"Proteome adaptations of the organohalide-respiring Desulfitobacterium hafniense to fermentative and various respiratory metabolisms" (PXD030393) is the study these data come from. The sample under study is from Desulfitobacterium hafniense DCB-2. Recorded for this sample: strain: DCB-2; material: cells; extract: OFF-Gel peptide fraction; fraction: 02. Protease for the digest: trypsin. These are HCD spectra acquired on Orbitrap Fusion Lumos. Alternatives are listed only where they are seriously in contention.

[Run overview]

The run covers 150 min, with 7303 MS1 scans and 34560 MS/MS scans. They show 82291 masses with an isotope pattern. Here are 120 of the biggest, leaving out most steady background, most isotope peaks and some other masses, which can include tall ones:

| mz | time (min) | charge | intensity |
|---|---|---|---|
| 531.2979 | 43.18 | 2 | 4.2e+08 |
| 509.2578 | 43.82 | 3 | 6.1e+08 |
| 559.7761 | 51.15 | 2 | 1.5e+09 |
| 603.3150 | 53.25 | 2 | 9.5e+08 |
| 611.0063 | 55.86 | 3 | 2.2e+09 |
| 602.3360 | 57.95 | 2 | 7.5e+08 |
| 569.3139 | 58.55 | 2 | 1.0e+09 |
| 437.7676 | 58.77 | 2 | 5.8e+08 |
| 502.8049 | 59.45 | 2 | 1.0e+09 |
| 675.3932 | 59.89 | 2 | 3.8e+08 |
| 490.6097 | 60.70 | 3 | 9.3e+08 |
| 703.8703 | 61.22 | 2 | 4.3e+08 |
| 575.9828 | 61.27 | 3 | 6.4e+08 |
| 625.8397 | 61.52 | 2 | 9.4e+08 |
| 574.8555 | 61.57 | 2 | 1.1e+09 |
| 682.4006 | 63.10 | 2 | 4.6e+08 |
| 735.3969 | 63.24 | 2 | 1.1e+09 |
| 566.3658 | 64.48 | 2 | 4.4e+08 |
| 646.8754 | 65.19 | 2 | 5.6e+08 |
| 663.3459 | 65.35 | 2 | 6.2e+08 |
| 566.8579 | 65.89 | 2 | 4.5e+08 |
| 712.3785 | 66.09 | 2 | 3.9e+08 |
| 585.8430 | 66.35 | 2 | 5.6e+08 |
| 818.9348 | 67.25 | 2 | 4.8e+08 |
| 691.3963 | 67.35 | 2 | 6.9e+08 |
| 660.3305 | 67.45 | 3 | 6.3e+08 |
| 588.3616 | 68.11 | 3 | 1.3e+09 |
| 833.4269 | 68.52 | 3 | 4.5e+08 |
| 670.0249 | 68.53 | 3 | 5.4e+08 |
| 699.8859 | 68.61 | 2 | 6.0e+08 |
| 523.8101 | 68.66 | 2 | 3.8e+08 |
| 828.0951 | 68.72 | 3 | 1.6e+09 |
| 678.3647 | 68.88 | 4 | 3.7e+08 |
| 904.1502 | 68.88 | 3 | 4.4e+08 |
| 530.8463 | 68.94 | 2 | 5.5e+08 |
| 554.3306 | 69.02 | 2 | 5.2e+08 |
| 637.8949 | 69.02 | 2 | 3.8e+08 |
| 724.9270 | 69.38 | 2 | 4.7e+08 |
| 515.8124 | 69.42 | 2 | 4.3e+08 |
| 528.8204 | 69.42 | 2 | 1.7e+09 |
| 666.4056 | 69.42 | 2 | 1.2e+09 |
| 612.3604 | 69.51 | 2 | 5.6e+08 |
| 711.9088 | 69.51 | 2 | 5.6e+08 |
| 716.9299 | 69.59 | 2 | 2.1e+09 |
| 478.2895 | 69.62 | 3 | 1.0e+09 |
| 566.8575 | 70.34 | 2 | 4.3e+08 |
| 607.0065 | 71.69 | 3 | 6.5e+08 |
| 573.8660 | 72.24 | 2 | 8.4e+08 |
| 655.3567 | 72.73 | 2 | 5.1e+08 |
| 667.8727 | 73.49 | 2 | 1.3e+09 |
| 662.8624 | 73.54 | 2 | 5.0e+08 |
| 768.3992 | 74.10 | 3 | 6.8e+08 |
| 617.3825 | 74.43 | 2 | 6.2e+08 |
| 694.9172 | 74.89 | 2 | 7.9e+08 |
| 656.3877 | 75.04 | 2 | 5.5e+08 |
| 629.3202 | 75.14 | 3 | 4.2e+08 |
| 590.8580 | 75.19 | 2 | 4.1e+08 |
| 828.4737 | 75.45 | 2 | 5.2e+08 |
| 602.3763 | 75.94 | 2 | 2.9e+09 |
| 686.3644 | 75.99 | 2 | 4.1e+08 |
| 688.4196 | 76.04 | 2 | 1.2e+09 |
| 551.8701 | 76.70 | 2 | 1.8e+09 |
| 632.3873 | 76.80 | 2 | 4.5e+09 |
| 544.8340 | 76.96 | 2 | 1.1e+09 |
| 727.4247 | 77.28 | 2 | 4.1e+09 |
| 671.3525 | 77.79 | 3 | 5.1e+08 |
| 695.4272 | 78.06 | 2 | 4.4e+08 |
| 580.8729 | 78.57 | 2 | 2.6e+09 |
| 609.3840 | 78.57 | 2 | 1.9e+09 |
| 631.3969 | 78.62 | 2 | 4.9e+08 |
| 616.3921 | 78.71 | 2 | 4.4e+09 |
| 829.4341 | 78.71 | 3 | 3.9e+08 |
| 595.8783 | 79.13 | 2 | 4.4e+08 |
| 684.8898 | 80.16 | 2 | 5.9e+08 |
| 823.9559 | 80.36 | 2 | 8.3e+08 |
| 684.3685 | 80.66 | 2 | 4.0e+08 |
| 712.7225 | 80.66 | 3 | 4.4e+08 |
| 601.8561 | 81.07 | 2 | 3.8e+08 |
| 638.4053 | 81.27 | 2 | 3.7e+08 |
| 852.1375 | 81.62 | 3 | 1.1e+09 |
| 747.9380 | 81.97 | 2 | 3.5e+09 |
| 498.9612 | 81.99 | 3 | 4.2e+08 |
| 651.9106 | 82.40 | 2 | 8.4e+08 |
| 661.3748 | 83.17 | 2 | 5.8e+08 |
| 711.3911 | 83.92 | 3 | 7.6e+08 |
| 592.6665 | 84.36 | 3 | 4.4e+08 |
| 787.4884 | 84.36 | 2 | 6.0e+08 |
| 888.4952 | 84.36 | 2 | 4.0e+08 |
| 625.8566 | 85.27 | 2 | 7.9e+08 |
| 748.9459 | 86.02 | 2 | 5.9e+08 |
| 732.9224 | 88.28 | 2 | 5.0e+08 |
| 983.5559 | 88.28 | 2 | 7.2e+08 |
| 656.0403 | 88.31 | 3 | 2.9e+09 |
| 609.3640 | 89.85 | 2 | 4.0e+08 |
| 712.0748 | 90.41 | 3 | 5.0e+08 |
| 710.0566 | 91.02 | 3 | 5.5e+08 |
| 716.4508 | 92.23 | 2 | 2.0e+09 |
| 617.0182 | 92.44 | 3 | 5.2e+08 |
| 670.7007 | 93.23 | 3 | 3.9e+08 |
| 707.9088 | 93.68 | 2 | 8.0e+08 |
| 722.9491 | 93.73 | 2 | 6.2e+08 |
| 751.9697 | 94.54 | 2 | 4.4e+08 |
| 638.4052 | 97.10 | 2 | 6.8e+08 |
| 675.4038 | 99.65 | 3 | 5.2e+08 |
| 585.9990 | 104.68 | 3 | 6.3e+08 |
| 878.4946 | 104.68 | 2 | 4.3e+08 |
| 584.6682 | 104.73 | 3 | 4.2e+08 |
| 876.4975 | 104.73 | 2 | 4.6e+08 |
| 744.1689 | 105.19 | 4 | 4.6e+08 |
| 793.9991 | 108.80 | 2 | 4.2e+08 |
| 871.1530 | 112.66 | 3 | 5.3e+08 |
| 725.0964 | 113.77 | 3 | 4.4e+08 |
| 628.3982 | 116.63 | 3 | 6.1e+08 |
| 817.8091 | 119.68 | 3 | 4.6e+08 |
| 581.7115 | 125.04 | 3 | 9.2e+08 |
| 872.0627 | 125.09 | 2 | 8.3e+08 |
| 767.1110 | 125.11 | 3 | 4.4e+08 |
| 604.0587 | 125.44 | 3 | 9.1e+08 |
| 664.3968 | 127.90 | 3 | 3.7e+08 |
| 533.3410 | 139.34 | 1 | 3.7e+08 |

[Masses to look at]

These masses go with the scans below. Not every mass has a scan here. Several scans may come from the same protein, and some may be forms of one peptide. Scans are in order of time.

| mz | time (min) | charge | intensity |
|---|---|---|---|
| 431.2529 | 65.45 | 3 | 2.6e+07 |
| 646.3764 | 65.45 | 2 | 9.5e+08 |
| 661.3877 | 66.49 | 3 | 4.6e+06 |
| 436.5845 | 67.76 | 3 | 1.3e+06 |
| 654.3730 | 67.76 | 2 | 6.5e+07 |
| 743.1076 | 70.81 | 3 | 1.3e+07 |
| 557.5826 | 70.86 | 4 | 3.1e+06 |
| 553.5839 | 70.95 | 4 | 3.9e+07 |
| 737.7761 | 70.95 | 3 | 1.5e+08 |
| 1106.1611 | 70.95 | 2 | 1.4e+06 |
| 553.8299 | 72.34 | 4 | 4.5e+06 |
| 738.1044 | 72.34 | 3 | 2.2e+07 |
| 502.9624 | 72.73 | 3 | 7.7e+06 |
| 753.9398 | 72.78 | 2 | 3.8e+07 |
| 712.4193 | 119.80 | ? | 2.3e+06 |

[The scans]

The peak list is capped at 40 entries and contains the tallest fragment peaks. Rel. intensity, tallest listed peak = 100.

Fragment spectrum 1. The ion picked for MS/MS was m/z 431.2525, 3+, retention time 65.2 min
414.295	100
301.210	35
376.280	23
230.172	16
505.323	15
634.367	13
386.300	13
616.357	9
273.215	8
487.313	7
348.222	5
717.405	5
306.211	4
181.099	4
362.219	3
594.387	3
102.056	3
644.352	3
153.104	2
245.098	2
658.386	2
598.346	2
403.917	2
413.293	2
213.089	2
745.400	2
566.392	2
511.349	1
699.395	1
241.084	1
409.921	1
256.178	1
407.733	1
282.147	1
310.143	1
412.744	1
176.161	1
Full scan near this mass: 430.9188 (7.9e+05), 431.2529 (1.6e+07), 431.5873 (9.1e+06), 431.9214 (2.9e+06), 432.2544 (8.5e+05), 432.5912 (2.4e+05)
Best hit: (+229.16)-ALPM(+15.99)EEK(+229.16) - very high, 99%
Protein: Co-chaperonin GroES (groES, B8FNT6)
Fragment annotation: imm E (102.056), tag ion (230.172), int(PM(+15.99)) (245.098), a1 (273.215), b1 (301.210), y1 (376.280), a2 (386.300), prec-CH4SO 3+ (409.921), b2 (414.295), y2-H2O (487.313), y2 (505.323), b3 (511.349), b4-CH4SO (594.387), y3-H2O (616.357), y3 (634.367), b4 (658.386), y4-CH4SO (717.405)

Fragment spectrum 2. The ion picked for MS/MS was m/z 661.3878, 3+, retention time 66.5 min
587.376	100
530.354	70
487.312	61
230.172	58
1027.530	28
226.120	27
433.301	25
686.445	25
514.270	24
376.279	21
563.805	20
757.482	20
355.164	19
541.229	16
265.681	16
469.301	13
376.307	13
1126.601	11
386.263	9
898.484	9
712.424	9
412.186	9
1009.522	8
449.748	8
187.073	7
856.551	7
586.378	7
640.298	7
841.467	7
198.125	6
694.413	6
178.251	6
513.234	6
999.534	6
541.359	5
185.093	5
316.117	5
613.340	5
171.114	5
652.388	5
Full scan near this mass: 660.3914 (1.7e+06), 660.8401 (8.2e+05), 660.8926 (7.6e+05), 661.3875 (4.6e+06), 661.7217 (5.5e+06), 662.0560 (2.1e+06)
Best hit: EK(+229.16)PQEGEVVAVGPGK(+229.16) - very high, 99%
Protein: Co-chaperonin GroES (groES, B8FNT6)
Fragment annotation: int(VA) (171.114), int(EG) (187.073), int(PQ-CO) (198.125), int(PQ) (226.120), tag ion (230.172), y3 2+ (265.681), int(EGE) (316.117), int(PQE) (355.164), y1 (376.279), int(PQEG) (412.186), y2 (433.301), b6 2+ (449.748), b2-H2O (469.301), b2 (487.312), b7 2+ (514.270), y3 (530.354), int(PQEGE) (541.229), b8 2+ (563.805), y4 (587.376), b9 2+ (613.340), int(PQEGEV) (640.298), y5 (686.445), b4-H2O (694.413), b4 (712.424), y6 (757.482), b5 (841.467), y7 (856.551), b6 (898.484), a7 (999.534), b7-H2O (1009.522), b7 (1027.530), b8 (1126.601)

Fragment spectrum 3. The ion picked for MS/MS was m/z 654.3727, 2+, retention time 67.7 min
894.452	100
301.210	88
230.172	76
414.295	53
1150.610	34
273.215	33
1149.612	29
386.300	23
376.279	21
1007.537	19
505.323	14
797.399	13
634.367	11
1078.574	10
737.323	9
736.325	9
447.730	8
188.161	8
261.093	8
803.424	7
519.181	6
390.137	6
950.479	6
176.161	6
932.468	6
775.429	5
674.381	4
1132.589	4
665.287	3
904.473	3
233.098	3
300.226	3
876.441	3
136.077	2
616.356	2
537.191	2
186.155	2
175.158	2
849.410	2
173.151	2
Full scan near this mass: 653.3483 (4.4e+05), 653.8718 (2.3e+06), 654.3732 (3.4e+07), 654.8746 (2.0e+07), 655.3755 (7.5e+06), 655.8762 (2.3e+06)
Compared with scan 1, this peptide measures about 16.00 Da heavier. Recurring here: scan 1's b1, b2, y1, y2 and y3. Moved by the same mass: that scan's b4 to 674.381.
Best hit: (+229.16)-ALPM(+31.99)EEK(+229.16) - high, 90%
Protein: Co-chaperonin GroES (groES, B8FNT6)
Fragment annotation: tag ion (230.172), int(PM(+31.99)-CO) (233.098), int(PM(+31.99)) (261.093), a1 (273.215), b1 (301.210), y1 (376.279), a2 (386.300), int(PM(+31.99)E) (390.137), b2 (414.295), y5 2+ (447.730), y2 (505.323), int(PM(+31.99)EE) (519.181), y3-H2O (616.356), y3 (634.367), b4 (674.381), a5 (775.429), y4 (797.399), b5 (803.424), y5-H2O (876.441), y5 (894.452), a6 (904.473), b6 (932.468), y6 (1007.537)

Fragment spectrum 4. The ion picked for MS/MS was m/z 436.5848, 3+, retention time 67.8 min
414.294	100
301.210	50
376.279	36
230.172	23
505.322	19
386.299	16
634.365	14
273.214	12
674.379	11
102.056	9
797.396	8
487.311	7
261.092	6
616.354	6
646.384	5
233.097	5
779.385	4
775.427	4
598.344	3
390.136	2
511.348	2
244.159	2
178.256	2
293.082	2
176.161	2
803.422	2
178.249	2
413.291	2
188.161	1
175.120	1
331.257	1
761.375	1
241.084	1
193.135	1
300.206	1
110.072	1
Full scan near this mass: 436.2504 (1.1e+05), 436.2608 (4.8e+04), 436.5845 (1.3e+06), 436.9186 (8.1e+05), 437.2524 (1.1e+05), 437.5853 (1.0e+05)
The same neutral mass as scan 3, at another charge and at about the same time. Recurring here: scan 3's b1, b2, b4, b5, y1, y2, y3 and y4.
Best hit: (+229.16)-ALPM(+31.99)EEK(+229.16) - high, 90%
Protein: Co-chaperonin GroES (groES, B8FNT6)
Fragment annotation: imm E (102.056), tag ion (230.172), int(PM(+31.99)-CO) (233.097), y2-H2O 2+ (244.159), int(PM(+31.99)) (261.092), a1 (273.214), int(M(+31.99)E) (293.082), b1 (301.210), y1 (376.279), a2 (386.299), int(PM(+31.99)E) (390.136), b2 (414.294), y2-H2O (487.311), y2 (505.322), b3 (511.348), y3-H2O (616.354), y3 (634.365), a4 (646.384), b4 (674.379), a5 (775.427), y4-H2O (779.385), y4 (797.396), b5 (803.422)

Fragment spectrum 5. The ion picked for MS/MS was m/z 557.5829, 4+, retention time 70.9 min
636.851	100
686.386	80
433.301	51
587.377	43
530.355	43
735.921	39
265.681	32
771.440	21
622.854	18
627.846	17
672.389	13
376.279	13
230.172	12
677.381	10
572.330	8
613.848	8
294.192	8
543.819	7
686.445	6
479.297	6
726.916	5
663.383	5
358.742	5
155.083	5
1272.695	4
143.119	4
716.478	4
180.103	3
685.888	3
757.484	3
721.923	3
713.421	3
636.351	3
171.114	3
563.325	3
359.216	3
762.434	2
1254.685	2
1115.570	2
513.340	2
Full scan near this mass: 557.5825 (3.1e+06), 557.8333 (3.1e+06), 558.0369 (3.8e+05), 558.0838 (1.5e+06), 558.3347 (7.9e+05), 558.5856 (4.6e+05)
Against scan 2, this peptide measures about 245.16 Da heavier. The peaks in common include that scan's y1, y2, y3, y3 2+, y4, y5 and y6. Moved by the same mass, divided by the ion's charge: that scan's b6 2+ to 572.330, b7 to 1272.695, b7 2+ to 636.851, b8 2+ to 686.386, b9 2+ to 735.921.
Best hit: (+229.16)-EK(+229.16)P(+15.99)QEGEVVAVGPGK(+229.16) - moderate, 75%
Protein: Co-chaperonin GroES (groES, B8FNT6), if the peptide is right
Fragment annotation: int(VA-CO) (143.119), int(GP) (155.083), int(VA) (171.114), tag ion (230.172), y3 2+ (265.681), y4 2+ (294.192), b2 2+ (358.742), b1 (359.216), y1 (376.279), y2 (433.301), b4 2+ (479.297), y3 (530.355), b5 2+ (543.819), b6-H2O 2+ (563.325), b6 2+ (572.330), y4 (587.377), b7-H2O 2+ (627.846), b7 2+ (636.851), b8-H2O 2+ (677.381), b8 2+ (686.386), y5 (686.445), b2 (716.478), b9-H2O 2+ (726.916), b9 2+ (735.921), y6 (757.484), b10-H2O 2+ (762.434), b10 2+ (771.440), b7-H2O (1254.685), b7 (1272.695)

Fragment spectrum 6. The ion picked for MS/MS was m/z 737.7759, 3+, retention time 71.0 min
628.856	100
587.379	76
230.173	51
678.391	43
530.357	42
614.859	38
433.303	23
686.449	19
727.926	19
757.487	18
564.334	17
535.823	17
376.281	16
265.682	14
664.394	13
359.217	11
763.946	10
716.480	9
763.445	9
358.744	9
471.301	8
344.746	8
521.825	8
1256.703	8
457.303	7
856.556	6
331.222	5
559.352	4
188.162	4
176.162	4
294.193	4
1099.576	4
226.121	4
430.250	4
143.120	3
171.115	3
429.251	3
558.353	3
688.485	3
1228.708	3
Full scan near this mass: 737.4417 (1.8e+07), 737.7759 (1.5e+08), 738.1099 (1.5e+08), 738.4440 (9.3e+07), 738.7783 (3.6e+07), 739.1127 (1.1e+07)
Compared with scan 2, the neutral mass is about 229.16 Da heavier. Recurring here: that scan's y1, y2, y3, y3 2+, y4, y5, y6 and y7. Shifted by that mass, divided by the ion's charge: that scan's b2 to 716.480, b6 2+ to 564.334, b7 to 1256.703, b7 2+ to 628.856, b8 2+ to 678.391.
Best hit: (+229.16)-EK(+229.16)PQEGEVVAVGPGK(+229.16) - very high, 99%
Protein: Co-chaperonin GroES (groES, B8FNT6)
Fragment annotation: int(VA-CO) (143.120), int(VA) (171.115), int(PQ) (226.121), tag ion (230.173), y3 2+ (265.682), y4 2+ (294.193), a1 (331.222), b2 2+ (358.744), b1 (359.217), y1 (376.281), y2 (433.303), b4 2+ (471.301), y3 (530.357), b5 2+ (535.823), b6 2+ (564.334), y4 (587.379), b7 2+ (628.856), b8 2+ (678.391), y5 (686.449), a2 (688.485), b2 (716.480), b9 2+ (727.926), y6 (757.487), b10 2+ (763.445), b10 2+ 13C (763.946), y7 (856.556), a7 (1228.708), b7 (1256.703)

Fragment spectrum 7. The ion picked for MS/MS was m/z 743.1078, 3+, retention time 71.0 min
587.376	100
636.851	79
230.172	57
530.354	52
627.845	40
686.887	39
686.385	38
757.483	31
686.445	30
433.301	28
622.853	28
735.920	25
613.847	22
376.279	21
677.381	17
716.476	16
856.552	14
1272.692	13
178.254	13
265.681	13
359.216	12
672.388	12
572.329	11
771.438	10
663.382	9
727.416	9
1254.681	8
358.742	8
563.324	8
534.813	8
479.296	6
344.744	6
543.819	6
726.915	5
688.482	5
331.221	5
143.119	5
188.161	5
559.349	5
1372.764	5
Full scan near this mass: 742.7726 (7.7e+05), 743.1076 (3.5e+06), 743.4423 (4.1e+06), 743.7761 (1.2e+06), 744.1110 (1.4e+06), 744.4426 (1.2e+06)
Relative to scan 6, the neutral mass is about 16.00 Da heavier. Shared peaks include that scan's y1, y2, y3, y3 2+, y4, y5, y6 and y7. Moved by the same mass, divided by the ion's charge: that scan's b4 2+ to 479.296, b5 2+ to 543.819, b6 2+ to 572.329, b7 to 1272.692, b7 2+ to 636.851.
Best hit: (+229.16)-EK(+229.16)P(+15.99)QEGEVVAVGPGK(+229.16) - moderate, 75%
Protein: Co-chaperonin GroES (groES, B8FNT6), if the peptide is right
Fragment annotation: tag ion (230.172), y3 2+ (265.681), a1 (331.221), b2 2+ (358.742), b1 (359.216), y1 (376.279), y2 (433.301), b4 2+ (479.296), y3 (530.354), b5-H2O 2+ (534.813), b5 2+ (543.819), b6-H2O 2+ (563.324), b6 2+ (572.329), y4 (587.376), b7-H2O 2+ (627.845), b7 2+ (636.851), b8-H2O 2+ (677.381), b8 2+ (686.385), y5 (686.445), b8 2+ 13C (686.887), a2 (688.482), b2 (716.476), b9-H2O 2+ (726.915), b9-H2O 2+ 13C (727.416), b9 2+ (735.920), y6 (757.483), b10 2+ (771.438), y7 (856.552), b7-H2O (1254.681), b7 (1272.692)

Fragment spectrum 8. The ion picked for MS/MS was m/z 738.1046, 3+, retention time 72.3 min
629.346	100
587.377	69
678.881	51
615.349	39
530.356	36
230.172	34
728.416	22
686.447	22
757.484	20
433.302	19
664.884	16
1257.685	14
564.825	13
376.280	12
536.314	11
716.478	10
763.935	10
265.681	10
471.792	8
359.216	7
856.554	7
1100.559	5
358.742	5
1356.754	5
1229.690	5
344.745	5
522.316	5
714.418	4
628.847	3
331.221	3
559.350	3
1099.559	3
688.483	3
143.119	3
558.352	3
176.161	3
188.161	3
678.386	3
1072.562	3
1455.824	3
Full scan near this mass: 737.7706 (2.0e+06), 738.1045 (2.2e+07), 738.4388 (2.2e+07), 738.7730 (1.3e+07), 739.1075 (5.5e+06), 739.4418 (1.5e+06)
Compared with scan 6, the neutral mass is about 0.99 Da heavier. Shared peaks include scan 6's y1, y2, y3, y3 2+, y4, y5, y6 and y7. Shifted by that mass, divided by the ion's charge: scan 6's b4 2+ to 471.792, b5 2+ to 536.314, b6 2+ to 564.825, b7 to 1257.685, b7 2+ to 629.346.
Best hit: (+229.16)-EK(+229.16)PQ(+0.98)EGEVVAVGPGK(+229.16) - high, 95%
Protein: Co-chaperonin GroES (groES, B8FNT6)
Fragment annotation: tag ion (230.172), y3 2+ (265.681), a1 (331.221), b2 2+ (358.742), b1 (359.216), y1 (376.280), y2 (433.302), b4 2+ (471.792), y3 (530.356), b5 2+ (536.314), b6 2+ (564.825), y4 (587.377), b7 2+ (629.346), b8 2+ (678.881), y5 (686.447), a2 (688.483), b2 (716.478), b9 2+ (728.416), y6 (757.484), b10 2+ (763.935), y7 (856.554), a7 (1229.690), b7 (1257.685), b8 (1356.754), b9 (1455.824)

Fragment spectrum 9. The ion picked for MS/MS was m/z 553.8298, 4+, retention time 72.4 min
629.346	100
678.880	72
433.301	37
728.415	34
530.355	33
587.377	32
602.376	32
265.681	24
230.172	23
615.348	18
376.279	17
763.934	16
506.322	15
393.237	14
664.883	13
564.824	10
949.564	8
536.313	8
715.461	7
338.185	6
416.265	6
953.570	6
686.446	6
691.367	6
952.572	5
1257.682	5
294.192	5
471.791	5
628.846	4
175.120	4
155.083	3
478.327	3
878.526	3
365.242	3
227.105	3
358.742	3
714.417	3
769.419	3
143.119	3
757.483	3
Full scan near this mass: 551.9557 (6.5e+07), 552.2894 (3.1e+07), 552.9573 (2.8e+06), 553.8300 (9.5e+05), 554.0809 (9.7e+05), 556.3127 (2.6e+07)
Same neutral mass as scan 8, in a different charge state and at about the same time. Recurring here: that scan's b10 2+, y1, y2, y3, y3 2+, y4, y5 and y6.
Best hit: (+229.16)-EK(+229.16)PQ(+0.98)EGEVVAVGPGK(+229.16) - high, 95%
Protein: Co-chaperonin GroES (groES, B8FNT6)
Fragment annotation: int(GP) (155.083), int(PQ(+0.98)) (227.105), tag ion (230.172), y3 2+ (265.681), y4 2+ (294.192), b2 2+ (358.742), y1 (376.279), y2 (433.301), b4 2+ (471.791), y3 (530.355), b5 2+ (536.313), b6 2+ (564.824), y4 (587.377), b7 2+ (629.346), b8 2+ (678.880), y5 (686.446), b9 2+ (728.415), y6 (757.483), b10 2+ (763.934), b7 (1257.682)

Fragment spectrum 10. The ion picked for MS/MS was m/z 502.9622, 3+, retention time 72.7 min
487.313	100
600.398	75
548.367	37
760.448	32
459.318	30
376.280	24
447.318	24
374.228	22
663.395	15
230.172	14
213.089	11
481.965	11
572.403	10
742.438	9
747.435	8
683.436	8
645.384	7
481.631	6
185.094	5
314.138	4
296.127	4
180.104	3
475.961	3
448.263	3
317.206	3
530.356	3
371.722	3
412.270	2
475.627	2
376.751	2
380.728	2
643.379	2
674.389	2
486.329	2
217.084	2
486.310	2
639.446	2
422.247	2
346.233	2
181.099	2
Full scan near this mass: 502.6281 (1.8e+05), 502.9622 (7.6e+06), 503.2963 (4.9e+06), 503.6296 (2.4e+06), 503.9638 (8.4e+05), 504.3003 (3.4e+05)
Best hit: (+229.16)-SGIIM(+15.99)PDTAK(+229.16) - very high, 99%
Protein: Co-chaperonin GroES (groES, B8FNT6)
Fragment annotation: int(PD-CO) (185.094), int(PD) (213.089), int(DT) (217.084), tag ion (230.172), int(PDT-H2O) (296.127), int(PDT) (314.138), b1 (317.206), a2 (346.233), y5-H2O 2+ (371.722), b2 (374.228), y1 (376.280), y5 2+ (380.728), y2 (447.318), a3 (459.318), prec-CH4SO 3+ (481.631), b3 (487.313), y3-H2O (530.356), y3 (548.367), a4 (572.403), b4 (600.398), y4-H2O (645.384), y4 (663.395), b5-CH4SO (683.436), y5-H2O (742.438), b5 (747.435), y5 (760.448)

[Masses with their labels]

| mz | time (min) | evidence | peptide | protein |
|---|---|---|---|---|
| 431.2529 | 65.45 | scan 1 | (+229.16)-ALPM(+15.99)EEK(+229.16) | groES |
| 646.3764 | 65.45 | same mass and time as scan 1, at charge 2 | (+229.16)-ALPM(+15.99)EEK(+229.16) | groES |
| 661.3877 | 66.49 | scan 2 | EK(+229.16)PQEGEVVAVGPGK(+229.16) | groES |
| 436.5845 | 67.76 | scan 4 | (+229.16)-ALPM(+31.99)EEK(+229.16) | groES |
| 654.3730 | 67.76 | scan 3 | (+229.16)-ALPM(+31.99)EEK(+229.16) | groES |
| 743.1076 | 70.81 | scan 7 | (+229.16)-EK(+229.16)P(+15.99)QEGEVVAVGPGK(+229.16) (uncertain) | groES, if the peptide is right |
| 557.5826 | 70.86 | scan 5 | (+229.16)-EK(+229.16)P(+15.99)QEGEVVAVGPGK(+229.16) (uncertain) | groES, if the peptide is right |
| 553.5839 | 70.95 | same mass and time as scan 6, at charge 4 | (+229.16)-EK(+229.16)PQEGEVVAVGPGK(+229.16) | groES |
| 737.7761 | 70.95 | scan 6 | (+229.16)-EK(+229.16)PQEGEVVAVGPGK(+229.16) | groES |
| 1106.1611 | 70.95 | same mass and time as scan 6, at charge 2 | (+229.16)-EK(+229.16)PQEGEVVAVGPGK(+229.16) | groES |
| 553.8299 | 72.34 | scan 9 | (+229.16)-EK(+229.16)PQ(+0.98)EGEVVAVGPGK(+229.16) | groES |
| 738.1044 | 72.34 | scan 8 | (+229.16)-EK(+229.16)PQ(+0.98)EGEVVAVGPGK(+229.16) | groES |
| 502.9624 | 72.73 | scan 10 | (+229.16)-SGIIM(+15.99)PDTAK(+229.16) | groES |
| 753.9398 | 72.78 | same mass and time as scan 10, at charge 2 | (+229.16)-SGIIM(+15.99)PDTAK(+229.16) | groES |
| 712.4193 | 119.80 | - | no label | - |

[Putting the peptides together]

- Scans 1, 2, 3, 4, 6, 8, 9 and 10: 3 peptides of Co-chaperonin GroES (groES, B8FNT6). These scans cover residues 14-20 and 23-47 of its 94 residues. Scans 5 and 7 may belong here too.